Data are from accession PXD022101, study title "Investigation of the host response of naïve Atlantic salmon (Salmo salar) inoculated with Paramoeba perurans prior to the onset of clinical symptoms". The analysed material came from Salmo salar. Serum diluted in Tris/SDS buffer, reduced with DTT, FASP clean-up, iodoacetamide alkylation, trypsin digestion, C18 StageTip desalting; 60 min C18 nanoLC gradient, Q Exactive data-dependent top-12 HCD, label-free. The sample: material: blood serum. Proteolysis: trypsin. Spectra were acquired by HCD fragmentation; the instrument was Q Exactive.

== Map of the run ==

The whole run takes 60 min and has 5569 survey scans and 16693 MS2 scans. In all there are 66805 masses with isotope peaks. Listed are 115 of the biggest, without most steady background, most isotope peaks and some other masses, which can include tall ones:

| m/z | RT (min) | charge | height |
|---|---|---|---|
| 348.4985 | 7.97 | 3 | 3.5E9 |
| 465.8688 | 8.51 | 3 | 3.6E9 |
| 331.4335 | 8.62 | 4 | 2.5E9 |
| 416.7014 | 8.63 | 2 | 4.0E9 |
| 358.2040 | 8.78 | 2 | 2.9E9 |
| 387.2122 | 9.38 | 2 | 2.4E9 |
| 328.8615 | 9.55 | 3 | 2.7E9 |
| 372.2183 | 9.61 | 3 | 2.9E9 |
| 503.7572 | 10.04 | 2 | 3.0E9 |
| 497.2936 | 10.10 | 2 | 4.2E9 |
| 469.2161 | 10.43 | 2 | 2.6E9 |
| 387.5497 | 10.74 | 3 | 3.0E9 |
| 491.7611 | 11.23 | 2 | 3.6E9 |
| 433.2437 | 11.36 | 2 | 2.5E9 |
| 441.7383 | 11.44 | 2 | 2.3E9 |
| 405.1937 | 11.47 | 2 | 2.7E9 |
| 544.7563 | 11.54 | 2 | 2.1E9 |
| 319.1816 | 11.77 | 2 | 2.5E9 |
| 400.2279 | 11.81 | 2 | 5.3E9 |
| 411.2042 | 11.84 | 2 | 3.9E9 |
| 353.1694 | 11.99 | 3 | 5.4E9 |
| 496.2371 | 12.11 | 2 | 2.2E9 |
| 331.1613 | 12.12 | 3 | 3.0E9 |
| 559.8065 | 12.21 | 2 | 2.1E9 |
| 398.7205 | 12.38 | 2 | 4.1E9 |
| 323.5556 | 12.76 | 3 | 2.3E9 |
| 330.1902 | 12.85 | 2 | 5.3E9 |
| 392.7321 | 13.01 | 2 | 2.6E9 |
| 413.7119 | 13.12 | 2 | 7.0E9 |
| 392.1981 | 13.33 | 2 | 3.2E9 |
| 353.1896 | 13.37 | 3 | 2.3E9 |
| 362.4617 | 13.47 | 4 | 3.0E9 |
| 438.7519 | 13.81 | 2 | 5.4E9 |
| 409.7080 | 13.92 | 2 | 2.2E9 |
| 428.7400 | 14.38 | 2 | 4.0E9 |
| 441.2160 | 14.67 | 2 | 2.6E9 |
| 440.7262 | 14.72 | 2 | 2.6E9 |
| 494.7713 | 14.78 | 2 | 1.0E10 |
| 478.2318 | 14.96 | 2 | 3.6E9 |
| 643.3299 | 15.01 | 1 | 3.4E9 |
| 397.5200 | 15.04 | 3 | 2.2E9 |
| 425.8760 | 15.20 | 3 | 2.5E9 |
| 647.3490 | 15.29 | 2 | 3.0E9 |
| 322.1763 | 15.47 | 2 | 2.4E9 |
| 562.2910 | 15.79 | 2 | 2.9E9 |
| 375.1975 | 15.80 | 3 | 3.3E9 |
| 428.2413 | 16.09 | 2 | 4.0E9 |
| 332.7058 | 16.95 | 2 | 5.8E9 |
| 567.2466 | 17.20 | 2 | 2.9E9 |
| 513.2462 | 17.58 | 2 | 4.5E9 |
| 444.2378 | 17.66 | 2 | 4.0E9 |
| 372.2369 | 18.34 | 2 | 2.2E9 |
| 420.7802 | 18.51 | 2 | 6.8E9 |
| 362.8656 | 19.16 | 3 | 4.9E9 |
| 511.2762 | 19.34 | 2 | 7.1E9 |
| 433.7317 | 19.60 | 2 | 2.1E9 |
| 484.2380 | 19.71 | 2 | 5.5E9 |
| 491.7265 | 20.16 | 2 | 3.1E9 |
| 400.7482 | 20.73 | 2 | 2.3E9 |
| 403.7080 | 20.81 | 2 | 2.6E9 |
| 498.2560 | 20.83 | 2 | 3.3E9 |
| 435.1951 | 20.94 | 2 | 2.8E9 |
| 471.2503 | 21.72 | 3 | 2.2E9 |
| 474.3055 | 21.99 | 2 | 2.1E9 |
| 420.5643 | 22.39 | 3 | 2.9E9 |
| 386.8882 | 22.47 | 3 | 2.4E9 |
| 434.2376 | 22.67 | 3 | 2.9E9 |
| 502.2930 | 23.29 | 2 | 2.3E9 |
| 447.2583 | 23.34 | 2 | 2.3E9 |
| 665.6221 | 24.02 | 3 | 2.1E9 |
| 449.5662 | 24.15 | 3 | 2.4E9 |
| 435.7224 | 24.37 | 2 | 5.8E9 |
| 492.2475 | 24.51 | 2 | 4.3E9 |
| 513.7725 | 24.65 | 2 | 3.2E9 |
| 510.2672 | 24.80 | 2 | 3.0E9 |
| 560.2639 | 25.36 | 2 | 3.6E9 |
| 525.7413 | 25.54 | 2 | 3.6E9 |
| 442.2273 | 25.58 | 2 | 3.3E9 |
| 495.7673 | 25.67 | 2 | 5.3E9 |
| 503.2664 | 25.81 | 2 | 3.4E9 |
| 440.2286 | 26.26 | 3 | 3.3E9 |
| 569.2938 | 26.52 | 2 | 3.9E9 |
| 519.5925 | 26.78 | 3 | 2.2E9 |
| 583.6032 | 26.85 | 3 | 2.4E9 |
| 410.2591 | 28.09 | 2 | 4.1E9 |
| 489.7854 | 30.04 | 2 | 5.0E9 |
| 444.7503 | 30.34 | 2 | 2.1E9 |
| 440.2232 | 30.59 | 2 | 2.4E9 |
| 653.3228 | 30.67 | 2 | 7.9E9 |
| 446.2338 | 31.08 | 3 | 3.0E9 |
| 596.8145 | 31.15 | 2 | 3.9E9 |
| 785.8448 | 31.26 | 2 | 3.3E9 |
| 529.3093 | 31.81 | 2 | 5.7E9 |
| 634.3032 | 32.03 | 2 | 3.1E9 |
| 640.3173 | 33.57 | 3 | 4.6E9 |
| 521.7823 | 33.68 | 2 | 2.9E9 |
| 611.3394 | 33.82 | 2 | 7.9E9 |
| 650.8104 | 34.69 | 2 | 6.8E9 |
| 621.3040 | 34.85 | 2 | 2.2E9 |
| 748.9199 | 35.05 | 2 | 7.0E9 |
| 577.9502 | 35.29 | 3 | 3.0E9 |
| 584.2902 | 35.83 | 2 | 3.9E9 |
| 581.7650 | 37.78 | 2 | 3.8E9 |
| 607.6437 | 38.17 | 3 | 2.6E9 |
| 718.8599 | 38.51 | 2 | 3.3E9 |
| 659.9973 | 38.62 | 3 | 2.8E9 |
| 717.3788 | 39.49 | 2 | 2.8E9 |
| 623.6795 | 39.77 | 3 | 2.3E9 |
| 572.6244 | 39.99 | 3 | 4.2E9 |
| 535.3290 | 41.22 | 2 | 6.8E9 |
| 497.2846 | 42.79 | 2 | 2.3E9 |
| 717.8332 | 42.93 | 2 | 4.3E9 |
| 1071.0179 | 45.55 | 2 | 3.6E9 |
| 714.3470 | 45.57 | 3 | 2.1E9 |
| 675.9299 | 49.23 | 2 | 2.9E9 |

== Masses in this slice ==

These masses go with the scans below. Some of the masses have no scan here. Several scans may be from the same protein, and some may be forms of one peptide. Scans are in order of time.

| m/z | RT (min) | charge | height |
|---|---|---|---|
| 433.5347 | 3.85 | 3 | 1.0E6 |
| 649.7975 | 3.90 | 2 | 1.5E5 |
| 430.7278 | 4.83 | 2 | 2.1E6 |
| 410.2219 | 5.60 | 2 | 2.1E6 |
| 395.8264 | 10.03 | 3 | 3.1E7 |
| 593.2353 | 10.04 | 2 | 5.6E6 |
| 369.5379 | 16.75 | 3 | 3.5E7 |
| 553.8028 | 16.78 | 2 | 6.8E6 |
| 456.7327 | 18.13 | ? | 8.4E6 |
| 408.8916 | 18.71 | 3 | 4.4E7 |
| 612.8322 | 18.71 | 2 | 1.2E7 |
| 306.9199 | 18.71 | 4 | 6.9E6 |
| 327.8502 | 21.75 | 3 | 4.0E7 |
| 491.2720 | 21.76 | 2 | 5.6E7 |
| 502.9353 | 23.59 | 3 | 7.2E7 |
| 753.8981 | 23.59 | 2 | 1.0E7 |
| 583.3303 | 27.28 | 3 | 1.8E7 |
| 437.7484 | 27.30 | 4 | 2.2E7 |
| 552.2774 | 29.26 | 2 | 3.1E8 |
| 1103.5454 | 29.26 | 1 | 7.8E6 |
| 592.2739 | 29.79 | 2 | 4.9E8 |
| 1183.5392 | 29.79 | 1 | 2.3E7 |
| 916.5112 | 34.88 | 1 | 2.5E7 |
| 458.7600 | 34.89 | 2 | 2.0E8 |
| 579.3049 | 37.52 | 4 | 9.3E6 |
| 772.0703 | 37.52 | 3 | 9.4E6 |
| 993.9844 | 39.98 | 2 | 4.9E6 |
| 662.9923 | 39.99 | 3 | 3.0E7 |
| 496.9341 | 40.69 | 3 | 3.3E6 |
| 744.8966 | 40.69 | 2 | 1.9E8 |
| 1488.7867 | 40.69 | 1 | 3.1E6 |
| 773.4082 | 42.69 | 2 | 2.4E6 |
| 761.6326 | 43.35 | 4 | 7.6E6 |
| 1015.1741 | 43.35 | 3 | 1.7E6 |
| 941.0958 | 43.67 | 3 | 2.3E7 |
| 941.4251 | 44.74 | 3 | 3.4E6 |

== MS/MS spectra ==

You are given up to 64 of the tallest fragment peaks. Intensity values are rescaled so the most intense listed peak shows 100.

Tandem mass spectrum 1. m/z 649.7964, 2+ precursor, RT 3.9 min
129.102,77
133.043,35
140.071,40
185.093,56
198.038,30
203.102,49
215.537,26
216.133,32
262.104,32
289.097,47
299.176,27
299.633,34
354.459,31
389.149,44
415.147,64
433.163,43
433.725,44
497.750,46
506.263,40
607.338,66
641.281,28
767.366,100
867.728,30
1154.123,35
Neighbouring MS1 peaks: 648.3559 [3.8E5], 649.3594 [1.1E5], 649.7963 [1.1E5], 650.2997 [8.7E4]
Matched peaks:
- 607.338: y6
- 767.366: y7
- 433.725: y8(2+)
- 433.163: b4
- 129.102: y1-18
- 415.147: b4-18
- 203.102: a2
- 641.281: precursor-17(2+)
- 133.043: immonium C(cam)
Leading candidate: ETSDVC(cam)SSASKK [0.90]
Protein: Complement C3 isoform X1 (LOC106564830, A0A1S3L7F1)

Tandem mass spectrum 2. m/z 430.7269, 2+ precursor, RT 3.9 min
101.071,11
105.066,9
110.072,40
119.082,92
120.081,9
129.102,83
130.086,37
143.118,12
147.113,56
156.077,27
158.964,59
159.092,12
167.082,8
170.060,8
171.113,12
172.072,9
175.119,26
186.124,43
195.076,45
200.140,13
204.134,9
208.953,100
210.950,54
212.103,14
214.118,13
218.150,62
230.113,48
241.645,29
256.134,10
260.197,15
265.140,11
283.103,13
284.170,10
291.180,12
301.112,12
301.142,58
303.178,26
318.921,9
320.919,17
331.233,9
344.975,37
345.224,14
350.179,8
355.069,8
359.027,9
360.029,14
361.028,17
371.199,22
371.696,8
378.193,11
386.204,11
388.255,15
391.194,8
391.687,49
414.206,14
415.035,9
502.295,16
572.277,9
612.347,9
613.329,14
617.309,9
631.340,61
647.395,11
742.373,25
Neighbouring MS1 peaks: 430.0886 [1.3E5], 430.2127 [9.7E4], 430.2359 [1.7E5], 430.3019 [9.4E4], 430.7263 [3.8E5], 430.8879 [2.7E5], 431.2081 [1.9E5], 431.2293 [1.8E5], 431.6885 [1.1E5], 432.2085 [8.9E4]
Matched peaks:
- 147.113: y1
- 218.150: y2
- 331.233: y3
- 388.255: y4
- 502.295: y5
- 631.340: y6
- 230.113: b2
- 129.102: y1-18
- 130.086: y1-17
- 200.140: y2-18
- 613.329: y6-18
- 742.373: y7-17
- 371.199: y7-18(2+)
- 212.103: b2-18
- 283.103: internal ENG-18
- 301.112: internal ENG
- 101.071: immonium Q
Leading candidate: TQENGIAK [0.99]
Protein: Complement C3 isoform X1 (LOC106564830, A0A1S3L7F1)

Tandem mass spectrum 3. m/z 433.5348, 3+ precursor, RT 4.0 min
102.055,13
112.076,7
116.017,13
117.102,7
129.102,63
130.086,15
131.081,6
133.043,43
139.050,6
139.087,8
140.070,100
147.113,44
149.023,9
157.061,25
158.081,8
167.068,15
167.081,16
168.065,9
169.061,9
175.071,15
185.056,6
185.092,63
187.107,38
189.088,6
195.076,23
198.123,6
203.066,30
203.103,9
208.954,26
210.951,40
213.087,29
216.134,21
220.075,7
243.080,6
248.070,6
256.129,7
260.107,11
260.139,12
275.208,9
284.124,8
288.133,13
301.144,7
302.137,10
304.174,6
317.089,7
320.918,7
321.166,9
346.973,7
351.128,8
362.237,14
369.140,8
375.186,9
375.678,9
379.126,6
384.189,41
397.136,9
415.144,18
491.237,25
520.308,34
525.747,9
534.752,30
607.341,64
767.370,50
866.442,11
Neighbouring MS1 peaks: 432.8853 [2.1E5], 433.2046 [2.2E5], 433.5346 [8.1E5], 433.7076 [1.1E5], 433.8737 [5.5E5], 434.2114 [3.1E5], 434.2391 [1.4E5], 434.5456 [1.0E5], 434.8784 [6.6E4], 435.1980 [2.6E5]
Matched peaks:
- 147.113: y1
- 275.208: y2
- 362.237: y3
- 520.308: y5
- 607.341: y6
- 304.174: y6(2+)
- 767.370: y7
- 384.189: y7(2+)
- 866.442: y8
- 491.237: y9(2+)
- 534.752: y10(2+)
- 129.102: y1-18
- 130.086: y1-17
- 375.186: y7-18(2+)
- 375.678: y7-17(2+)
- 525.747: y10-18(2+)
- 213.087: b2-18
- 415.144: b4-18
- 102.055: a1
- 203.103: a2
- 284.124: internal SDV-18
- 302.137: internal SDV
- 133.043: immonium C(cam)
Leading candidate: ETSDVC(cam)SSASKK [0.99]
Protein: Complement C3 isoform X1 (LOC106564830, A0A1S3L7F1)

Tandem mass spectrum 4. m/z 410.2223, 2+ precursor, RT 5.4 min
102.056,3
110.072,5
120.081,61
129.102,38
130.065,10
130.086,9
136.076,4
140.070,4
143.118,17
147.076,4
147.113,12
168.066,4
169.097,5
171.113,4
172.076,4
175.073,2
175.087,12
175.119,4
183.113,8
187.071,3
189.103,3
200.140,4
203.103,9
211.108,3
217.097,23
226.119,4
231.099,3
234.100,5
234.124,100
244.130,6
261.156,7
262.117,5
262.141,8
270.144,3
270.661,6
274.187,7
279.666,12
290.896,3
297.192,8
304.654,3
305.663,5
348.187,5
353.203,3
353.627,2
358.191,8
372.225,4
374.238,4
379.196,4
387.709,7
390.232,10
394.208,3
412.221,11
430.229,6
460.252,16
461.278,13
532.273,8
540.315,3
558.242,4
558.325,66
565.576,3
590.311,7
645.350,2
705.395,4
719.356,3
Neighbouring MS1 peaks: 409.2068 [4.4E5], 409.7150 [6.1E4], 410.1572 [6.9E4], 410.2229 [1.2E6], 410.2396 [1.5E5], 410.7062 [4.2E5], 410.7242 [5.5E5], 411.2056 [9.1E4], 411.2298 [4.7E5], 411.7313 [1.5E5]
Matched peaks:
- 147.113: y1
- 262.141: y2
- 390.232: y3
- 461.278: y4
- 558.325: y5
- 279.666: y5(2+)
- 705.395: y6
- 353.203: y6(2+)
- 262.117: b2
- 129.102: y1-18
- 130.086: y1-17
- 244.130: y2-18
- 372.225: y3-18
- 540.315: y5-18
- 270.661: y5-18(2+)
- 234.124: a2
- 169.097: internal PA
- 200.140: internal AK
- 297.192: internal PAK
- 412.221: internal PAKD
- 120.081: immonium F
Leading candidate: NFPAKDK [0.99]
Protein: Complement C3 isoform X1 (LOC106564830, A0A1S3L7F1)

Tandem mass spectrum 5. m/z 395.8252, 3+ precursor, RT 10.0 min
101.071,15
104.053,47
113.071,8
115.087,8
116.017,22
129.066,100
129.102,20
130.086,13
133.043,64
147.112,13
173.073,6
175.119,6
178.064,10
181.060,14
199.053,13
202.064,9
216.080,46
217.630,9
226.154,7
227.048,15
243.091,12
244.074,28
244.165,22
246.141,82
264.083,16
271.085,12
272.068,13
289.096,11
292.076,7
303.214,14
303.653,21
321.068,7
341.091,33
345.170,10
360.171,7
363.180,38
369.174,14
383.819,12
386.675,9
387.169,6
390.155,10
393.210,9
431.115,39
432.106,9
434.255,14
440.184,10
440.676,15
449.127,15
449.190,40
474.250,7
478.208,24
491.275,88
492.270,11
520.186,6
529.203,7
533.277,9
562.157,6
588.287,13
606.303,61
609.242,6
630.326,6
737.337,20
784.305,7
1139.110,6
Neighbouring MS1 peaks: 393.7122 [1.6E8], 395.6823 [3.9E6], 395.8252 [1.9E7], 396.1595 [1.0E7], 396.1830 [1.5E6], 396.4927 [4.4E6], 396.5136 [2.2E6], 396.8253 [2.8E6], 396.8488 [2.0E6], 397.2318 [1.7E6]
Matched peaks:
- 147.112: y1
- 303.214: y2
- 434.255: y3
- 217.630: y3(2+)
- 491.275: y4
- 246.141: y4(2+)
- 606.303: y5
- 303.653: y5(2+)
- 737.337: y6
- 369.174: y6(2+)
- 449.190: y7(2+)
- 529.203: y8(2+)
- 289.096: b2
- 449.127: b3
- 520.186: b8(2+)
- 129.102: y1-18
- 130.086: y1-17
- 474.250: y4-17
- 588.287: y5-18
- 360.171: y6-18(2+)
- 440.184: y7-18(2+)
- 440.676: y7-17(2+)
- 271.085: b2-18
- 272.068: b2-17
- 431.115: b3-18
- 432.106: b3-17
- 562.157: b4-18
- 101.071: a1
- 390.155: precursor-17(3+)
- 264.083: internal C(cam)M-28
- 292.076: internal C(cam)M
- 321.068: internal C(cam)C(cam)
- 345.170: internal GMR
- 104.053: immonium M
- 133.043: immonium C(cam)
Leading candidate: QC(cam)C(cam)MDGMRK [0.99]
Protein: Complement C3 isoform X1 (LOC106564830, A0A1S3L7F1)

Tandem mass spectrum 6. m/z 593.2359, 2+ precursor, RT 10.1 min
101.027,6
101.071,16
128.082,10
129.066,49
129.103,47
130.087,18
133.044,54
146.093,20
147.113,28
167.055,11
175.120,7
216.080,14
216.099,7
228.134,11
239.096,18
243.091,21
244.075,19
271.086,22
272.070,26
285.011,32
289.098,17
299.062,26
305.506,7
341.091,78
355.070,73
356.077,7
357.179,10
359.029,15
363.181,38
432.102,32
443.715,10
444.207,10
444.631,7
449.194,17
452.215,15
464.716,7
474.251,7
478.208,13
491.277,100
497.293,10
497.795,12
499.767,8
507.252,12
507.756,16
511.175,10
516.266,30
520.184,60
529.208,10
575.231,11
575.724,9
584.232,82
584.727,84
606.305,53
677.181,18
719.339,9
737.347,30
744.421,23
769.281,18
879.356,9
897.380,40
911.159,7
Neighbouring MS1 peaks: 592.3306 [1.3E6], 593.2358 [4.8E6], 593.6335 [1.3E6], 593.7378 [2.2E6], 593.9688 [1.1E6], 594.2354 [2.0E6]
The same neutral mass as scan 5, at another charge and at about the same time. Recurring here: that scan's b2, b8(2+), y1, y4, y5, y6, y7(2+) and y8(2+).
Matched peaks:
- 147.113: y1
- 491.277: y4
- 606.305: y5
- 737.347: y6
- 897.380: y7
- 449.194: y7(2+)
- 529.208: y8(2+)
- 289.098: b2
- 520.184: b8(2+)
- 129.103: y1-18
- 130.087: y1-17
- 474.251: y4-17
- 719.339: y6-18
- 271.086: b2-18
- 272.070: b2-17
- 432.102: b3-17
- 677.181: b5-18
- 511.175: b8-18(2+)
- 101.071: a1
- 584.232: precursor-18(2+)
- 584.727: precursor-17(2+)
- 133.044: immonium C(cam)
Leading candidate: QC(cam)C(cam)MDGMRK [0.99]
Protein: Complement C3 isoform X1 (LOC106564830, A0A1S3L7F1)

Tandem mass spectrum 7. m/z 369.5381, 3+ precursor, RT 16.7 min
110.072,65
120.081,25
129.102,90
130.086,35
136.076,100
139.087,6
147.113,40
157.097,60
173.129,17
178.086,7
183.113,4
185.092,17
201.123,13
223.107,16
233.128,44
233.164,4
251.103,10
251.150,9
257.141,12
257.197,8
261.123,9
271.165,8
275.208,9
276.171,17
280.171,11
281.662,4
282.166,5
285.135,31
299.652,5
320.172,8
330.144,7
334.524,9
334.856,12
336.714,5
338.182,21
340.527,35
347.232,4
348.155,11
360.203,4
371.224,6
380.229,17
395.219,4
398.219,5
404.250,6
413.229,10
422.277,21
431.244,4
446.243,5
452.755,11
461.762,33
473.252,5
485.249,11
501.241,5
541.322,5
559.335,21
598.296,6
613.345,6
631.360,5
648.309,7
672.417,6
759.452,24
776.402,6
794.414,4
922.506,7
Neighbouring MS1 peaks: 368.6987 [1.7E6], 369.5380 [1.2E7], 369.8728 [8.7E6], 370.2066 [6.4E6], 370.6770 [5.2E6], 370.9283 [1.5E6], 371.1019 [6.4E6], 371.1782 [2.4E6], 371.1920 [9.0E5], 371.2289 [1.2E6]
Matched peaks:
- 147.113: y1
- 275.208: y2
- 422.277: y3
- 559.335: y4
- 280.171: y4(2+)
- 672.417: y5
- 336.714: y5(2+)
- 759.452: y6
- 380.229: y6(2+)
- 922.506: y7
- 461.762: y7(2+)
- 340.527: y8(3+)
- 185.092: b2
- 348.155: b3
- 129.102: y1-18
- 130.086: y1-17
- 257.197: y2-18
- 541.322: y4-18
- 371.224: y6-18(2+)
- 452.755: y7-18(2+)
- 330.144: b3-18
- 157.097: a2
- 173.129: internal SI-28
- 183.113: internal SI-18
- 201.123: internal SI
- 223.107: internal YS-28
- 233.128: internal PY-28
- 251.103: internal YS
- 251.150: internal IH
- 257.141: internal HF-28
- 261.123: internal PY
- 276.171: internal FK
- 285.135: internal HF
- 320.172: internal SIH-18
- 338.182: internal SIH
- 398.219: internal IHF
- 413.229: internal HFK
- 485.249: internal SIHF
- 501.241: internal YSIH
- 598.296: internal PYSIH
- 110.072: immonium H
- 120.081: immonium F
- 136.076: immonium Y
Leading candidate: SPYSIHFKK [0.99]
Protein: Complement C3 isoform X1 (LOC106564830, A0A1S3L7F1)

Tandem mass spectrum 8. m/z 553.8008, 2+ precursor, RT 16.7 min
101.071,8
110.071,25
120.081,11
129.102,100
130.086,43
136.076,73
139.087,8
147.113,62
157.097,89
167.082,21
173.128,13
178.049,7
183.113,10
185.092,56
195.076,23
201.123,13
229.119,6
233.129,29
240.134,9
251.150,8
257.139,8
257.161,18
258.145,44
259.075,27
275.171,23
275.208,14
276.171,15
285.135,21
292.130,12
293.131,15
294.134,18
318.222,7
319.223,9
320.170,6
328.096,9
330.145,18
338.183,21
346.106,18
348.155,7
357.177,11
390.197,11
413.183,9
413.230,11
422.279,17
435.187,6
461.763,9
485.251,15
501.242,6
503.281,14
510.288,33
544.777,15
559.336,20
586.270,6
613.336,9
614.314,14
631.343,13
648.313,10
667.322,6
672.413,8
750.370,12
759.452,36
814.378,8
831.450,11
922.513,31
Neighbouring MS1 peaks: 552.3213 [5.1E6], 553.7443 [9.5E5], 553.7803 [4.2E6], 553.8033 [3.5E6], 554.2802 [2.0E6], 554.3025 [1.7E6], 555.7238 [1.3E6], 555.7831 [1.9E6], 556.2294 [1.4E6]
The same neutral mass as scan 7, at another charge and at about the same time. Shared peaks include scan 7's y1, y2, y3, y4, y5, y6, y7 and y7(2+).
Matched peaks:
- 147.113: y1
- 275.208: y2
- 422.279: y3
- 559.336: y4
- 672.413: y5
- 759.452: y6
- 922.513: y7
- 461.763: y7(2+)
- 510.288: y8(2+)
- 185.092: b2
- 348.155: b3
- 435.187: b4
- 129.102: y1-18
- 130.086: y1-17
- 167.082: b2-18
- 330.145: b3-18
- 667.322: b6-18
- 157.097: a2
- 173.128: internal SI-28
- 183.113: internal SI-18
- 201.123: internal SI
- 251.150: internal IH
- 257.139: internal HF-28
- 276.171: internal FK
- 285.135: internal HF
- 320.170: internal SIH-18
- 338.183: internal SIH
- 413.230: internal HFK
- 485.251: internal SIHF
- 110.071: immonium H
- 120.081: immonium F
- 136.076: immonium Y
Leading candidate: SPYSIHFKK [0.99]
Protein: Complement C3 isoform X1 (LOC106564830, A0A1S3L7F1)

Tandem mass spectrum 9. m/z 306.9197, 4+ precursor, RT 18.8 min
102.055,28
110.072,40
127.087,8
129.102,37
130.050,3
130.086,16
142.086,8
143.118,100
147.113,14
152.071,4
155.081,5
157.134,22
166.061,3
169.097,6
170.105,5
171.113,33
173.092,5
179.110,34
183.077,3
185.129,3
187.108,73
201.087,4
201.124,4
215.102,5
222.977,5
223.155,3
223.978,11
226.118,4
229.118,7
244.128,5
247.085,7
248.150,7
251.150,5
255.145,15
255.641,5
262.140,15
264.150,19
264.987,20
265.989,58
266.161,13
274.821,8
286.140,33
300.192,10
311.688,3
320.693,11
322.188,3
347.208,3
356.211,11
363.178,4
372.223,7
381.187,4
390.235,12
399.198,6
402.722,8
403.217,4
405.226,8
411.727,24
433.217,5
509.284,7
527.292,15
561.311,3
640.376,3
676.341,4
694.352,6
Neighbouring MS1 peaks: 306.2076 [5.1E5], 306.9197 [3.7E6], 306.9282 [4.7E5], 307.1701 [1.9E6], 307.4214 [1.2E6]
Matched peaks:
- 147.113: y1
- 262.140: y2
- 390.235: y3
- 527.292: y4
- 264.150: y4(2+)
- 640.376: y5
- 320.693: y5(2+)
- 356.211: y6(2+)
- 171.113: b2
- 286.140: b3
- 129.102: y1-18
- 130.086: y1-17
- 244.128: y2-18
- 372.223: y3-18
- 187.108: y3-17(2+)
- 509.284: y4-18
- 255.145: y4-18(2+)
- 311.688: y5-18(2+)
- 347.208: y6-18(2+)
- 411.727: y7-18(2+)
- 143.118: a2
- 157.134: internal AL-28
- 173.092: internal EA-28
- 183.077: internal EA-18
- 185.129: internal AL
- 201.087: internal EA
- 201.124: internal ID-28
- 215.102: internal DV
- 223.155: internal LH-28
- 229.118: internal ID
- 251.150: internal LH
- 266.161: internal HK
- 322.188: internal ALH
- 381.187: internal HKD
- 102.055: immonium E
- 110.072: immonium H
Leading candidate: GIDVEALHKDK [0.99]
Protein: Complement C3 isoform X1 (LOC106564830, A0A1S3L7F1)

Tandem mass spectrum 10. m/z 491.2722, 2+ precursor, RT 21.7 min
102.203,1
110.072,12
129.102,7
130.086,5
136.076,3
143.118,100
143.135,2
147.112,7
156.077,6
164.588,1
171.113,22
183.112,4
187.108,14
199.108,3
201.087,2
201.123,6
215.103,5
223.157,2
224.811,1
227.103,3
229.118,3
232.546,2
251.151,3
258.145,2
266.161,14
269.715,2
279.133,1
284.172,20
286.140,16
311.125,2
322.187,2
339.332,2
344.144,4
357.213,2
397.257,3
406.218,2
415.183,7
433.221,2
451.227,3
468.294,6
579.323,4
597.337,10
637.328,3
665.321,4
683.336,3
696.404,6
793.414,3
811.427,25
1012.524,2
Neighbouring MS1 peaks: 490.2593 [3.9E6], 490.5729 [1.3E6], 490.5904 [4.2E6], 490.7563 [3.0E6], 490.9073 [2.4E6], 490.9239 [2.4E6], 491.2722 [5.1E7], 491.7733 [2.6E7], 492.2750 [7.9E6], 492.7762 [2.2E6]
Compared with scan 9, the neutral mass is about 243.12 Da lighter. Shared peaks include that scan's b2, b3 and y1. Moved by the same mass: that scan's y4 to 284.172 (y2 here), y5 to 397.257 (y3 here).
Matched peaks:
- 147.112: y1
- 284.172: y2
- 397.257: y3
- 468.294: y4
- 597.337: y5
- 696.404: y6
- 811.427: y7
- 406.218: y7(2+)
- 171.113: b2
- 286.140: b3
- 129.102: y1-18
- 130.086: y1-17
- 266.161: y2-18
- 579.323: y5-18
- 793.414: y7-18
- 143.118: a2
- 258.145: a3
- 187.108: internal DV-28
- 201.087: internal EA
- 201.123: internal ID-28
- 215.103: internal DV
- 223.157: internal LH-28
- 229.118: internal ID
- 251.151: internal LH
- 322.187: internal ALH
- 344.144: internal DVE
- 415.183: internal DVEA
- 451.227: internal EALH
- 110.072: immonium H
Leading candidate: GIDVEALHK [0.99]
Protein: Complement C3 isoform X1 (LOC106564830, A0A1S3L7F1)

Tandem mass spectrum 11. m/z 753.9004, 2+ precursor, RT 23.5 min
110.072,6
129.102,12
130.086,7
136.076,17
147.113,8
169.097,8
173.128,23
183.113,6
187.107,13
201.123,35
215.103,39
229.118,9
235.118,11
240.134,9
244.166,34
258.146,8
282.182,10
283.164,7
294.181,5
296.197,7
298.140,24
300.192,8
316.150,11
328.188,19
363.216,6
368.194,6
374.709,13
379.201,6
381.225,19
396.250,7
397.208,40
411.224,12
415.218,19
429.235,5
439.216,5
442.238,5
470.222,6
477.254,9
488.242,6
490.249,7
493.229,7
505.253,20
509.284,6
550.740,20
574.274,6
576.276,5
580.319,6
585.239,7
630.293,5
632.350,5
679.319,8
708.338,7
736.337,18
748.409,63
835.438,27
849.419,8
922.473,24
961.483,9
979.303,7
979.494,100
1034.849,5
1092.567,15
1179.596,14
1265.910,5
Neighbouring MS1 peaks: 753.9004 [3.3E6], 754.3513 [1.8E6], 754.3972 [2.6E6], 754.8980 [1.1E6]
Matched peaks:
- 147.113: y1
- 244.166: y2
- 381.225: y3
- 509.284: y4
- 580.319: y5
- 748.409: y7
- 374.709: y7(2+)
- 835.438: y8
- 922.473: y9
- 979.494: y10
- 490.249: y10(2+)
- 1092.567: y11
- 1179.596: y12
- 215.103: b2
- 328.188: b3
- 415.218: b4
- 129.102: y1-18
- 130.086: y1-17
- 363.216: y3-18
- 961.483: y10-18
- 397.208: b4-18
- 187.107: a2
- 300.192: a3
- 169.097: internal PA
- 173.128: internal LS-28
- 183.113: internal LS-18
- 201.123: internal LS
- 229.118: internal DL
- 235.118: internal HP
- 240.134: internal PAA
- 258.146: internal SLG
- 298.140: internal DLS-18
- 316.150: internal DLS
- 368.194: internal PAAQ
- 429.235: internal DLSL
- 505.253: internal PAAQH
- 110.072: immonium H
Leading candidate: VDLSLGSSPAAQHPK [0.99]
Protein: Complement C3 isoform X1 (LOC106564830, A0A1S3L7F1)

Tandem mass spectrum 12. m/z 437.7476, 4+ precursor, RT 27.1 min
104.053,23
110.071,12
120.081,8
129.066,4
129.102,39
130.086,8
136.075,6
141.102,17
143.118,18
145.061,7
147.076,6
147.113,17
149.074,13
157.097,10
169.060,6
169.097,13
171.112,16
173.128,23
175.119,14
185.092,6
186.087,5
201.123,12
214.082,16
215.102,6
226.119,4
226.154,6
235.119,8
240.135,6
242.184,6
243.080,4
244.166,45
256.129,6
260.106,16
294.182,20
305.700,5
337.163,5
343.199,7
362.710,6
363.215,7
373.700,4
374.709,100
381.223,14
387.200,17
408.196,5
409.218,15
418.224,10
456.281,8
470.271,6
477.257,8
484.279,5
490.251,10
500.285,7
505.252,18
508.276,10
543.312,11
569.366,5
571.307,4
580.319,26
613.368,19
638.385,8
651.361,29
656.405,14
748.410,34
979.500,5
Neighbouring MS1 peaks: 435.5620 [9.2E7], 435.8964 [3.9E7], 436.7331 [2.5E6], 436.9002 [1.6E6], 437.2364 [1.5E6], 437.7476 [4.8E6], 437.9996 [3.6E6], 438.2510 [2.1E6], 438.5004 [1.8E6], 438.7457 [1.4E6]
Against scan 11, the neutral mass is about 241.18 Da heavier. The peaks in common include that scan's y1, y2, y3, y5, y7, y7(2+), y10 and y10(2+). Moved by the same mass: that scan's b2 to 456.281 (b4 here), b3 to 569.366 (b5 here), b4 to 656.405 (b6 here).
Matched peaks:
- 147.113: y1
- 244.166: y2
- 381.223: y3
- 580.319: y5
- 651.361: y6
- 748.410: y7
- 374.709: y7(2+)
- 418.224: y8(2+)
- 979.500: y10
- 490.251: y10(2+)
- 242.184: b2
- 456.281: b4
- 569.366: b5
- 656.405: b6
- 129.102: y1-18
- 130.086: y1-17
- 226.154: y2-18
- 363.215: y3-18
- 409.218: y8-18(2+)
- 638.385: b6-18
- 141.102: internal PA-28
- 143.118: internal LG-28
- 145.061: internal GS
- 157.097: internal SP-28
- 169.097: internal PA
- 171.112: internal LG
- 173.128: internal LS-28
- 185.092: internal SP
- 201.123: internal LS
- 215.102: internal VD
- 235.119: internal HP
- 240.135: internal PAA
- 256.129: internal SPA
- 337.163: internal AQH
- 343.199: internal KVD
- 408.196: internal AAQH
- 505.252: internal PAAQH
- 110.071: immonium H
Leading candidate: LKVDLSLGSSPAAQHPK [0.99]
Protein: Complement C3 isoform X1 (LOC106564830, A0A1S3L7F1)

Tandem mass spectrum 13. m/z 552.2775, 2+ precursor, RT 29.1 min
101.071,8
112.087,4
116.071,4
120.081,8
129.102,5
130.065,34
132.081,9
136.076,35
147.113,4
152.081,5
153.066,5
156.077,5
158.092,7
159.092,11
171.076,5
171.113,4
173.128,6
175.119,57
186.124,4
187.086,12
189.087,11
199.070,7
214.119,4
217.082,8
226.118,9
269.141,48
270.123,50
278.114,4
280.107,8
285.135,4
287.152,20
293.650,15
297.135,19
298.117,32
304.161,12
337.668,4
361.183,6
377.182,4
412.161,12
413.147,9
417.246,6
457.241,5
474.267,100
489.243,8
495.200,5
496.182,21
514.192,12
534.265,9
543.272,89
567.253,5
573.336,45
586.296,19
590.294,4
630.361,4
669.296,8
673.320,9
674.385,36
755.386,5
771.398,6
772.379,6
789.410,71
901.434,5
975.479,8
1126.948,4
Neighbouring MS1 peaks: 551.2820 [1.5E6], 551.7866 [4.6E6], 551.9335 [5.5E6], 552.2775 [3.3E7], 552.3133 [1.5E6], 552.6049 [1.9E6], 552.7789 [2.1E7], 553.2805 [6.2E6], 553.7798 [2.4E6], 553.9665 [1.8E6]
Matched peaks:
- 175.119: y1
- 304.161: y2
- 417.246: y3
- 474.267: y4
- 573.336: y5
- 674.385: y6
- 789.410: y7
- 158.092: y1-17
- 457.241: y4-17
- 771.398: y7-18
- 772.379: y7-17
- 297.135: b2-18
- 298.117: b2-17
- 412.161: b3-18
- 413.147: b3-17
- 514.192: b4-17
- 669.296: b6-18
- 101.071: a1
- 287.152: a2
- 543.272: precursor-18(2+)
- 171.113: internal GL
- 189.087: internal DT-28
- 199.070: internal DT-18
- 217.082: internal DT
- 112.087: immonium R-17
- 159.092: immonium W
Leading candidate: QWDTVGLER [0.99]
Protein: Complement C3 isoform X1 (LOC106564830, A0A1S3L7F1)

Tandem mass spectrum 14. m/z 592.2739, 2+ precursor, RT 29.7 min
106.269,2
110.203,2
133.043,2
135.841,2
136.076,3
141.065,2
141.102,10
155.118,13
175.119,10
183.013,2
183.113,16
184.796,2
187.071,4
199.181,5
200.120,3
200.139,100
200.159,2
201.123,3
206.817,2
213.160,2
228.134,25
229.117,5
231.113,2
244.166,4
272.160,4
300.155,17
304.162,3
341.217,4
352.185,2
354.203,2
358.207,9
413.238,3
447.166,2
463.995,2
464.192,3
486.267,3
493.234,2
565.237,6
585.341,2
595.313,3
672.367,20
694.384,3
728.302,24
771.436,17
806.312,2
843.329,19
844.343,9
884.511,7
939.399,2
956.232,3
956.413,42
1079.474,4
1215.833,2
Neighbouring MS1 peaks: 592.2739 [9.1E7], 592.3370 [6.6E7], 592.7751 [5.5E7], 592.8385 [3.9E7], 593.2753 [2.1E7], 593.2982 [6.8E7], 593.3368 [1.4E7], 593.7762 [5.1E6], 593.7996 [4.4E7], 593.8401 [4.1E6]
Matched peaks:
- 175.119: y1
- 304.162: y2
- 464.192: y3
- 565.237: y4
- 728.302: y5
- 843.329: y6
- 956.413: y7
- 228.134: b2
- 341.217: b3
- 447.166: y3-17
- 200.139: a2
- 201.123: internal LD-28
- 229.117: internal LD
- 133.043: immonium C(cam)
- 136.076: immonium Y
Leading candidate: NILDYTC(cam)ER [0.99]
Protein: Complement C3 isoform X1 (LOC106564830, A0A1S3L7F1)
Likely also present: ADILVSVQGGPK [z=2] - b2 187.071, y2 244.166, b3 300.155, y4 358.207, b4 413.238, y5 486.267, y7 672.367, y8 771.436

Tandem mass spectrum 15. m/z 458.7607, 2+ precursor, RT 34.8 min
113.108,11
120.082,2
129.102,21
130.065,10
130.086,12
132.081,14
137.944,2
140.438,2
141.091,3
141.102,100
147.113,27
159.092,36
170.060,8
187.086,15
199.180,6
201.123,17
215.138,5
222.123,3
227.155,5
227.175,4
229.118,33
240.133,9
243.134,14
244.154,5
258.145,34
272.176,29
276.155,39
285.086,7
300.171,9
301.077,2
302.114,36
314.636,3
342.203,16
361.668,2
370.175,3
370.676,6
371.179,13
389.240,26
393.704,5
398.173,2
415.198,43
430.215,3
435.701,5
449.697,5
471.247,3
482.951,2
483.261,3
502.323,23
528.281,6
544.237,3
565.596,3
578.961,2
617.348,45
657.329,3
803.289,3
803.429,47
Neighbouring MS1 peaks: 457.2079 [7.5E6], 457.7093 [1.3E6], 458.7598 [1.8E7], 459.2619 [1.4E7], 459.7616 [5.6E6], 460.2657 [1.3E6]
Matched peaks:
- 147.113: y1
- 276.155: y2
- 389.240: y3
- 502.323: y4
- 617.348: y5
- 803.429: y6
- 300.171: b2
- 415.198: b3
- 528.281: b4
- 129.102: y1-18
- 130.086: y1-17
- 258.145: y2-18
- 393.704: y6-17(2+)
- 272.176: a2
- 199.180: internal II-28
- 201.123: internal DI-28
- 215.138: internal IE-28
- 227.175: internal II
- 229.118: internal DI
- 243.134: internal IE
- 302.114: internal WD
- 342.203: internal DII
- 471.247: internal DIIE
- 159.092: immonium W
Leading candidate: IWDIIEK [0.99]
Protein: Complement C3 isoform X1 (LOC106564830, A0A1S3L7F1)

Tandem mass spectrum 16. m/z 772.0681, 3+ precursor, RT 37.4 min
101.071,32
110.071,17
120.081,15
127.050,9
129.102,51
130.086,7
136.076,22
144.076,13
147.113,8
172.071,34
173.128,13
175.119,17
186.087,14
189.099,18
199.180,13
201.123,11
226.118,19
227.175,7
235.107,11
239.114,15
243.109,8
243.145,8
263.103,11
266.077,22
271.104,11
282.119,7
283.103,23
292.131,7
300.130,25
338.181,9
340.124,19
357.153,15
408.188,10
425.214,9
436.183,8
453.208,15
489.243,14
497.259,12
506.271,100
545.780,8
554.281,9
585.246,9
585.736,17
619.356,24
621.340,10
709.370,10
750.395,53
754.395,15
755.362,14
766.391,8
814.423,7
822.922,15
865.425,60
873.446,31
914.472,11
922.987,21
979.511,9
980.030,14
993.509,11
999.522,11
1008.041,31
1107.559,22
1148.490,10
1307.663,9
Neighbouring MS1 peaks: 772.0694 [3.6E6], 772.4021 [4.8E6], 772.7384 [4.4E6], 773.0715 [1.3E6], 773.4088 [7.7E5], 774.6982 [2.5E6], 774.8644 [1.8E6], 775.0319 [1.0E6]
Matched peaks:
- 175.119: y1
- 506.271: y4
- 619.356: y5
- 750.395: y6
- 865.425: y7
- 993.509: y8
- 497.259: y8(2+)
- 1107.559: y9
- 554.281: y9(2+)
- 1307.663: y11
- 754.395: y13(2+)
- 822.922: y14(2+)
- 873.446: y15(2+)
- 922.987: y16(2+)
- 979.511: y17(2+)
- 1008.041: y18(2+)
- 172.071: b2
- 300.130: b3
- 357.153: b4
- 489.243: y4-17
- 814.423: y14-17(2+)
- 914.472: y16-17(2+)
- 999.522: y18-17(2+)
- 282.119: b3-18
- 283.103: b3-17
- 340.124: b4-17
- 453.208: b5-17
- 545.780: b11-18(2+)
- 144.076: a2
- 766.391: precursor-17(3+)
- 173.128: internal VT-28
- 186.087: internal GQ
- 201.123: internal VT
- 235.107: internal SF
- 239.114: internal TH
- 243.109: internal GQG
- 243.145: internal NK
- 338.181: internal VTH
- 425.214: internal VTHS
- 101.071: immonium Q
- 110.071: immonium H
- 120.081: immonium F
Leading candidate: NGQGLVTHSLTVNKDMIPSFR [0.99]
Protein: Complement C3 isoform X1 (LOC106564830, A0A1S3L7F1)

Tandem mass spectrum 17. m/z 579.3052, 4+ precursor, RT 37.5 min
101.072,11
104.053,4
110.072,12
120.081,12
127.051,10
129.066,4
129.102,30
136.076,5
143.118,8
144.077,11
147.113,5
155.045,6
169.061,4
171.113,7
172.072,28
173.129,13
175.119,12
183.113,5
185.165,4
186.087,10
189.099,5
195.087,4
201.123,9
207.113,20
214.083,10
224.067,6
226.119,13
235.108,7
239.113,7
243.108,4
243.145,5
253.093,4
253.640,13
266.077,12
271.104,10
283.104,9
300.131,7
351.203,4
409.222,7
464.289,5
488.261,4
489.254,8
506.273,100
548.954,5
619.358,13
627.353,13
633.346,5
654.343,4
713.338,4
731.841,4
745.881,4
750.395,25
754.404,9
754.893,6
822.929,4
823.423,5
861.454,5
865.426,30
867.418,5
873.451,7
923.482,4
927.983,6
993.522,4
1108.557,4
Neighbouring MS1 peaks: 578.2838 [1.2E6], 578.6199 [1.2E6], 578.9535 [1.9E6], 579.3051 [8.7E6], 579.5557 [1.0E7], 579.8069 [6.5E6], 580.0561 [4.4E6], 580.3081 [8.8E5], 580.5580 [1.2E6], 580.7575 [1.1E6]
Same neutral mass as scan 16, in a different charge state and at about the same time. Shared peaks include that scan's y4, y5, y6, y7, y8, y13(2+), y14(2+) and y15(2+).
Matched peaks:
- 175.119: y1
- 409.222: y3
- 506.273: y4
- 253.640: y4(2+)
- 619.358: y5
- 750.395: y6
- 865.426: y7
- 993.522: y8
- 654.343: y11(2+)
- 754.404: y13(2+)
- 822.929: y14(2+)
- 548.954: y14(3+)
- 873.451: y15(2+)
- 172.072: b2
- 300.131: b3
- 488.261: y4-18
- 745.881: y13-17(2+)
- 155.045: b2-17
- 283.104: b3-17
- 144.077: a2
- 143.118: internal GL-28
- 171.113: internal GL
- 173.129: internal VT-28
- 183.113: internal VT-18
- 186.087: internal GQ
- 201.123: internal VT
- 207.113: internal SF-28
- 235.108: internal SF
- 239.113: internal TH
- 243.108: internal GQG
- 243.145: internal NK
- 101.072: immonium Q
- 104.053: immonium M
- 110.072: immonium H
- 120.081: immonium F
- 823.423: y14(2+) M+1
Leading candidate: NGQGLVTHSLTVNKDMIPSFR [0.99]
Protein: Complement C3 isoform X1 (LOC106564830, A0A1S3L7F1)

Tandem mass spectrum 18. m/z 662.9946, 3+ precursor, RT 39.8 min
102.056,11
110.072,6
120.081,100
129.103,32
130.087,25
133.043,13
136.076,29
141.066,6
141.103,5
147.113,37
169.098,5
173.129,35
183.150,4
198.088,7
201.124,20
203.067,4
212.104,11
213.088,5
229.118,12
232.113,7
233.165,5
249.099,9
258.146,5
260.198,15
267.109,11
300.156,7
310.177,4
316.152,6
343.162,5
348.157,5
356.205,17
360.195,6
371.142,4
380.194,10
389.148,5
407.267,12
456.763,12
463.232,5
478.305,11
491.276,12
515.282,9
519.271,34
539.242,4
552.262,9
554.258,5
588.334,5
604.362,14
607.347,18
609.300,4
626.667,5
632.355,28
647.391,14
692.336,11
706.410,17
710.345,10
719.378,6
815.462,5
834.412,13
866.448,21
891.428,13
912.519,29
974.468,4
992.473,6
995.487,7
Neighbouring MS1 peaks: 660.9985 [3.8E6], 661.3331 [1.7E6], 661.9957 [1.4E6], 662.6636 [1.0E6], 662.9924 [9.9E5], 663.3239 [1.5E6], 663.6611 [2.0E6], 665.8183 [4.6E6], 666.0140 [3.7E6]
Matched peaks:
- 147.113: y1
- 260.198: y2
- 407.267: y3
- 478.305: y4
- 607.347: y5
- 706.410: y6
- 866.448: y7
- 995.487: y8
- 356.205: b3
- 519.271: b4
- 632.355: b5
- 719.378: b6
- 360.195: b6(2+)
- 834.412: b7
- 891.428: b8
- 992.473: b9
- 129.103: y1-18
- 130.087: y1-17
- 974.468: b9-18
- 552.262: b10-18(2+)
- 491.276: a4
- 604.362: a5
- 173.129: internal IS-28
- 201.124: internal IS
- 203.067: internal SD
- 229.118: internal VE
- 300.156: internal VEA
- 316.152: internal ISD
- 348.157: internal EAF
- 371.142: internal EC(cam)V-18
- 389.148: internal EC(cam)V
- 102.056: immonium E
- 120.081: immonium F
- 133.043: immonium C(cam)
- 136.076: immonium Y
Leading candidate: RAQYISDGTEC(cam)VEAFLK [0.90]
Protein: Complement C3 isoform X1 (LOC106564830, A0A1S3L7F1)

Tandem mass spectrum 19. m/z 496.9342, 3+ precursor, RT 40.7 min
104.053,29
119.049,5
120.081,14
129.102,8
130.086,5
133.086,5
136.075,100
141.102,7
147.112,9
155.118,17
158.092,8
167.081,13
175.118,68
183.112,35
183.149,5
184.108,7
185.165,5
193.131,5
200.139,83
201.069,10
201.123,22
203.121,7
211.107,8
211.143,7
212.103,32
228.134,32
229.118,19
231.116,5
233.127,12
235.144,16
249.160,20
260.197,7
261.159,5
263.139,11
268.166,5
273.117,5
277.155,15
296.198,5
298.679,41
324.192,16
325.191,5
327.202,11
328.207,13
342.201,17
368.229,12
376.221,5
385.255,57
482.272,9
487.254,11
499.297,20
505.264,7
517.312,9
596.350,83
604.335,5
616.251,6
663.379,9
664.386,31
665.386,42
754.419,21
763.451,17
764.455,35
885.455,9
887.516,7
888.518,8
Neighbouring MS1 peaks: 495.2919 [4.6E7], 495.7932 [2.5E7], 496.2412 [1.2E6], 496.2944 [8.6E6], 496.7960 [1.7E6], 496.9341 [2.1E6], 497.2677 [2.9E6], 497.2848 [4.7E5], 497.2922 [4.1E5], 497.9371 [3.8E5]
Matched peaks:
- 175.118: y1
- 385.255: y3
- 193.131: y3(2+)
- 499.297: y4
- 596.350: y5
- 298.679: y5(2+)
- 754.419: y7
- 885.455: y8
- 229.118: b2
- 342.201: b3
- 505.264: b4
- 604.335: b5
- 158.092: y1-17
- 368.229: y3-17
- 482.272: y4-17
- 211.107: b2-18
- 324.192: b3-18
- 487.254: b4-18
- 201.123: a2
- 183.149: internal PL-28
- 184.108: internal PN-28
- 203.121: internal VM-28
- 211.143: internal PL
- 212.103: internal PN
- 231.116: internal VM
- 235.144: internal YV-28
- 249.160: internal LY-28
- 263.139: internal YV
- 277.155: internal LY
- 376.221: internal VLY
- 104.053: immonium M
- 136.075: immonium Y
Leading candidate: EVLYVMSAPNPLR [0.99]
Protein: Complement C3 isoform X1 (LOC106564830, A0A1S3L7F1)

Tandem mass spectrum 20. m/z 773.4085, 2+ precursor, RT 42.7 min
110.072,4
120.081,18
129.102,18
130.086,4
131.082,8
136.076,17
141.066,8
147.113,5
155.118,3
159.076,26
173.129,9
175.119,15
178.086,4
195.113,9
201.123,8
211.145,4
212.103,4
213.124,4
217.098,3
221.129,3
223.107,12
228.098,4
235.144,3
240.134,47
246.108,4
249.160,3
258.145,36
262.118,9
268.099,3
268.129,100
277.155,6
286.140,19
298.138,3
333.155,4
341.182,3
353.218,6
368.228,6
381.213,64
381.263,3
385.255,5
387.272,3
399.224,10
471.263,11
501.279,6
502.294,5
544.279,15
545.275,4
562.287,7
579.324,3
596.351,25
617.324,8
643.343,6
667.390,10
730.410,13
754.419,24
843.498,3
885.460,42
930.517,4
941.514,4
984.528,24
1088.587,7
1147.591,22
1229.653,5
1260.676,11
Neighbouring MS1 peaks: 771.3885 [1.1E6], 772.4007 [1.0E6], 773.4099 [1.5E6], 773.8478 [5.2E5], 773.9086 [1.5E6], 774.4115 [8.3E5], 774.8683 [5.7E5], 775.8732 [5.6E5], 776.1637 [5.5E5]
Against scan 19, the neutral mass is about 57.02 Da heavier. Shared peaks include scan 19's y1, y3, y5, y7 and y8. Shifted by that mass: that scan's b2 to 286.140 (b3 here), b3 to 399.224 (b4 here), b4 to 562.287 (b5 here).
Matched peaks:
- 175.119: y1
- 385.255: y3
- 596.351: y5
- 667.390: y6
- 754.419: y7
- 885.460: y8
- 984.528: y9
- 1147.591: y10
- 1260.676: y11
- 286.140: b3
- 399.224: b4
- 562.287: b5
- 368.228: y3-17
- 579.324: y5-17
- 268.129: b3-18
- 381.213: b4-18
- 544.279: b5-18
- 643.343: b6-18
- 159.076: a2
- 258.145: a3
- 211.145: internal PL
- 212.103: internal PN
- 249.160: internal LY-28
- 277.155: internal LY
- 136.076: immonium Y
Leading candidate: GEVLYVMSAPNPLR [0.90] or EGVLYVMSAPNPLR [0.05]
These differ by one swap of neighbours.
Protein: Complement C3 isoform X1 (LOC106564830, A0A1S3L7F1)

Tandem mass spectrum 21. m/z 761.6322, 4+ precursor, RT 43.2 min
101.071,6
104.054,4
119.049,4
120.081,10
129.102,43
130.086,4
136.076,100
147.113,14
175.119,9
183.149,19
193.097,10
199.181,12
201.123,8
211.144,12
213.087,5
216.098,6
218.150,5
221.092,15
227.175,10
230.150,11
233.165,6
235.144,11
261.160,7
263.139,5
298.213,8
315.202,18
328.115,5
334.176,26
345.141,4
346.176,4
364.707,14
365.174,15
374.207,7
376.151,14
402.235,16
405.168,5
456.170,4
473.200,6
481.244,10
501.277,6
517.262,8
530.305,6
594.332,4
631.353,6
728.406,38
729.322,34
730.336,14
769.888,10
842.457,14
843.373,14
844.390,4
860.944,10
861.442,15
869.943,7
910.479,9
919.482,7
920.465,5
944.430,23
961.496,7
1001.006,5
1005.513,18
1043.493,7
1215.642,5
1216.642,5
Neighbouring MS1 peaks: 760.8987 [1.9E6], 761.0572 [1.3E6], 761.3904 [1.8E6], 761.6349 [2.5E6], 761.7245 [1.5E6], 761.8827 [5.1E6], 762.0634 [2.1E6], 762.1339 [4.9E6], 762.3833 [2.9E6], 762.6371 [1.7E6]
Matched peaks:
- 147.113: y1
- 218.150: y2
- 315.202: y3
- 402.235: y4
- 517.262: y5
- 365.174: y7(2+)
- 944.430: y9
- 1043.493: y10
- 230.150: b2
- 769.888: b13(2+)
- 869.943: b15(2+)
- 919.482: b16(2+)
- 1001.006: b17(2+)
- 129.102: y1-18
- 130.086: y1-17
- 201.123: y2-17
- 860.944: b15-18(2+)
- 910.479: b16-18(2+)
- 183.149: internal PL-28
- 211.144: internal PL
- 213.087: internal PD
- 216.098: internal TN
- 235.144: internal VY-28
- 263.139: internal VY
- 328.115: internal PDD
- 374.207: internal PLY
- 376.151: internal PYD
- 104.054: immonium M
- 120.081: immonium F
- 136.076: immonium Y
- 861.442: b15-18(2+) M+1
Leading candidate: KTPLYFKPGMPYDISVYVTNPDDSPAK [0.99]
Protein: Complement C3 isoform X1 (LOC106564830, A0A1S3L7F1)

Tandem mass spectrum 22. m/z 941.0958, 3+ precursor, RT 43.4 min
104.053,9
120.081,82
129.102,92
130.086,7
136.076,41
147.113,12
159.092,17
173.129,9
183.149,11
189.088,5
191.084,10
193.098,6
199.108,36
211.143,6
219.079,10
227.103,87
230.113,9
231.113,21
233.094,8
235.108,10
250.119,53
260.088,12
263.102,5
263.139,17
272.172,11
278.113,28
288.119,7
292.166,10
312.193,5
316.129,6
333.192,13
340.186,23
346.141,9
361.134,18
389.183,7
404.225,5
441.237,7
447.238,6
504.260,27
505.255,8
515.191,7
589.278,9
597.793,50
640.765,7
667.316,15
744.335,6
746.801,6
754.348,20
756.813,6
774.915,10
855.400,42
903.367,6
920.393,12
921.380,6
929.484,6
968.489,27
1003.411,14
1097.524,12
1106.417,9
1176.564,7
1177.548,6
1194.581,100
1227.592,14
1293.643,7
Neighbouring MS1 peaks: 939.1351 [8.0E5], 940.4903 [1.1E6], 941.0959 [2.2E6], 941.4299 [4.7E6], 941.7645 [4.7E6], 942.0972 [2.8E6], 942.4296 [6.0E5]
Matched peaks:
- 147.113: y1
- 333.192: y2
- 447.238: y3
- 504.260: y4
- 667.316: y5
- 754.348: y6
- 855.400: y7
- 968.489: y8
- 1097.524: y9
- 1194.581: y10
- 597.793: y10(2+)
- 1293.643: y11
- 278.113: b2
- 920.393: b8
- 640.765: b12(2+)
- 129.102: y1-18
- 130.086: y1-17
- 1176.564: y10-18
- 1177.548: y10-17
- 589.278: y10-17(2+)
- 389.183: b3-17
- 903.367: b8-17
- 250.119: a2
- 189.088: internal TS
- 199.108: internal PE-28
- 227.103: internal PE
- 233.094: internal MT
- 235.108: internal DF-28
- 260.088: internal SGD
- 263.102: internal DF
- 292.166: internal YK
- 340.186: internal PEI
- 361.134: internal TSGD
- 441.237: internal PEIT
- 515.191: internal PDNGM
- 104.053: immonium M
- 120.081: immonium F
- 136.076: immonium Y
- 159.092: immonium W
Leading candidate: NYKPDNGMTSGDFTVPEITSYGNWK [0.99]
Protein: Complement C3 isoform X1 (LOC106564830, A0A1S3L7F1)

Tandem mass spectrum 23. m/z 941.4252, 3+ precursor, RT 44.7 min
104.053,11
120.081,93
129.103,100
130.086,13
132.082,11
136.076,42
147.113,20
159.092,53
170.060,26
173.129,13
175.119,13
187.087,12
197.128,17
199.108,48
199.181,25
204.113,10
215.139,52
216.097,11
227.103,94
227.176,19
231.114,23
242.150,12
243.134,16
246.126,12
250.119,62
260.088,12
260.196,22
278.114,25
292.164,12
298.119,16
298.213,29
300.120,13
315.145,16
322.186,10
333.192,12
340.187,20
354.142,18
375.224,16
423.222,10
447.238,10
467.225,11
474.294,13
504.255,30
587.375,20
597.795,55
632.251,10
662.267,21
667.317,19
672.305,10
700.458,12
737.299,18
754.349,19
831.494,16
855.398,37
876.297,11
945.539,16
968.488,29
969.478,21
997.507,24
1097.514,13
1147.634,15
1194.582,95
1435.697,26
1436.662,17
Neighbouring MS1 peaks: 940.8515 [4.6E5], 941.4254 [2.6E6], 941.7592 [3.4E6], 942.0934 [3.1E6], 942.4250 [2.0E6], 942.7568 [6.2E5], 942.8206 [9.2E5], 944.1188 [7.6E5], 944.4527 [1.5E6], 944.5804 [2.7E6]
Relative to scan 22, this peptide measures about 0.99 Da heavier. Recurring here: scan 22's y4, y5, y6, y7, y8, y9, y10 and y10(2+).
Matched peaks:
- 147.113: y1
- 333.192: y2
- 447.238: y3
- 504.255: y4
- 667.317: y5
- 754.349: y6
- 855.398: y7
- 968.488: y8
- 1097.514: y9
- 1194.582: y10
- 597.795: y10(2+)
- 278.114: b2
- 129.103: y1-18
- 130.086: y1-17
- 632.251: b12-18(2+)
- 250.119: a2
- 197.128: internal VP
- 199.108: internal PE-28
- 215.139: internal IT
- 227.103: internal PE
- 243.134: internal EI
- 260.088: internal SGD
- 292.164: internal YK
- 340.187: internal PEI
- 104.053: immonium M
- 120.081: immonium F
- 136.076: immonium Y
- 159.092: immonium W
Leading candidate: NYKPDN(deam)GMTSGDFTVPEITSYGNWK [0.80] or something else [0.20]
Protein: Complement C3 isoform X1 (LOC106564830, A0A1S3L7F1), if the peptide is right

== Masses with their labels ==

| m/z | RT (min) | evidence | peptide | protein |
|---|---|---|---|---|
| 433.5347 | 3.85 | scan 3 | ETSDVC(cam)SSASKK | Complement C3 isoform X1 (A0A1S3L7F1) |
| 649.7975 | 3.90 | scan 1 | ETSDVC(cam)SSASKK | Complement C3 isoform X1 (A0A1S3L7F1) |
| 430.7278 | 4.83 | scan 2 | TQENGIAK | Complement C3 isoform X1 (A0A1S3L7F1) |
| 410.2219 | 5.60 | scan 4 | NFPAKDK | Complement C3 isoform X1 (A0A1S3L7F1) |
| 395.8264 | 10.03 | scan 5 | QC(cam)C(cam)MDGMRK | Complement C3 isoform X1 (A0A1S3L7F1) |
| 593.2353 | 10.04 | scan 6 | QC(cam)C(cam)MDGMRK | Complement C3 isoform X1 (A0A1S3L7F1) |
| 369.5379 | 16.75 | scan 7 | SPYSIHFKK | Complement C3 isoform X1 (A0A1S3L7F1) |
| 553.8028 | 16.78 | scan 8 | SPYSIHFKK | Complement C3 isoform X1 (A0A1S3L7F1) |
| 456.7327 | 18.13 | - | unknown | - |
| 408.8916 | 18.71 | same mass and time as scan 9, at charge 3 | GIDVEALHKDK | Complement C3 isoform X1 (A0A1S3L7F1) |
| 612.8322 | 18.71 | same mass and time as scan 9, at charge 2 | GIDVEALHKDK | Complement C3 isoform X1 (A0A1S3L7F1) |
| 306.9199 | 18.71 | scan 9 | GIDVEALHKDK | Complement C3 isoform X1 (A0A1S3L7F1) |
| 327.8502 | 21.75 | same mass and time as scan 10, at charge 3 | GIDVEALHK | Complement C3 isoform X1 (A0A1S3L7F1) |
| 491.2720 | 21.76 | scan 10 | GIDVEALHK | Complement C3 isoform X1 (A0A1S3L7F1) |
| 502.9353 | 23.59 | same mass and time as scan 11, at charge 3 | VDLSLGSSPAAQHPK | Complement C3 isoform X1 (A0A1S3L7F1) |
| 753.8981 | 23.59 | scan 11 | VDLSLGSSPAAQHPK | Complement C3 isoform X1 (A0A1S3L7F1) |
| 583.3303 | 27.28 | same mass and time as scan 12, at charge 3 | LKVDLSLGSSPAAQHPK | Complement C3 isoform X1 (A0A1S3L7F1) |
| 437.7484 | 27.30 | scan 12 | LKVDLSLGSSPAAQHPK | Complement C3 isoform X1 (A0A1S3L7F1) |
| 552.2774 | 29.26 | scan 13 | QWDTVGLER | Complement C3 isoform X1 (A0A1S3L7F1) |
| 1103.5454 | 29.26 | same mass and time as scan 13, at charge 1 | QWDTVGLER | Complement C3 isoform X1 (A0A1S3L7F1) |
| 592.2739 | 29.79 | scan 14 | NILDYTC(cam)ER | Complement C3 isoform X1 (A0A1S3L7F1) |
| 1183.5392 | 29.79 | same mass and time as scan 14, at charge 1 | NILDYTC(cam)ER | Complement C3 isoform X1 (A0A1S3L7F1) |
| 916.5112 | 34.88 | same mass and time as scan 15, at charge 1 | IWDIIEK | Complement C3 isoform X1 (A0A1S3L7F1) |
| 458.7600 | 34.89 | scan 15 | IWDIIEK | Complement C3 isoform X1 (A0A1S3L7F1) |
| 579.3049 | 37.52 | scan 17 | NGQGLVTHSLTVNKDMIPSFR | Complement C3 isoform X1 (A0A1S3L7F1) |
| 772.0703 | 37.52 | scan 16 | NGQGLVTHSLTVNKDMIPSFR | Complement C3 isoform X1 (A0A1S3L7F1) |
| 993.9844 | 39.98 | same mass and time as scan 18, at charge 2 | RAQYISDGTEC(cam)VEAFLK | Complement C3 isoform X1 (A0A1S3L7F1) |
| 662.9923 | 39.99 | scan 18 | RAQYISDGTEC(cam)VEAFLK | Complement C3 isoform X1 (A0A1S3L7F1) |
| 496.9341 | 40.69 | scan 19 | EVLYVMSAPNPLR | Complement C3 isoform X1 (A0A1S3L7F1) |
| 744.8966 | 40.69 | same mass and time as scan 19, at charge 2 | EVLYVMSAPNPLR | Complement C3 isoform X1 (A0A1S3L7F1) |
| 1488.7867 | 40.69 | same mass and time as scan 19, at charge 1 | EVLYVMSAPNPLR | Complement C3 isoform X1 (A0A1S3L7F1) |
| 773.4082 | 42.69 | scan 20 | GEVLYVMSAPNPLR | Complement C3 isoform X1 (A0A1S3L7F1) |
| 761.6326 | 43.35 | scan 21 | KTPLYFKPGMPYDISVYVTNPDDSPAK | Complement C3 isoform X1 (A0A1S3L7F1) |
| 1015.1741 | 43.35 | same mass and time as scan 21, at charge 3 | KTPLYFKPGMPYDISVYVTNPDDSPAK | Complement C3 isoform X1 (A0A1S3L7F1) |
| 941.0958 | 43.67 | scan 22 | NYKPDNGMTSGDFTVPEITSYGNWK | Complement C3 isoform X1 (A0A1S3L7F1) |
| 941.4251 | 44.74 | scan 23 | NYKPDN(deam)GMTSGDFTVPEITSYGNWK (uncertain) | Complement C3 isoform X1 (A0A1S3L7F1), if the peptide is right |

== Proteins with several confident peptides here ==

- Scans 1, 2, 3, 4, 5, 6, 7, 8, 9, 10, 11, 12, 13, 14, 15, 16, 17, 18, 19, 20, 21 and 22: 18 peptides of Complement C3 isoform X1 (LOC106564830, A0A1S3L7F1). These scans cover residues 22-35, 62-68, 181-205, 348-393, 399-406, 469-485, 508-528, 609-615, 684-718, 860-871 and 1023-1031 of its 1652 residues. Scan 23 may belong here too.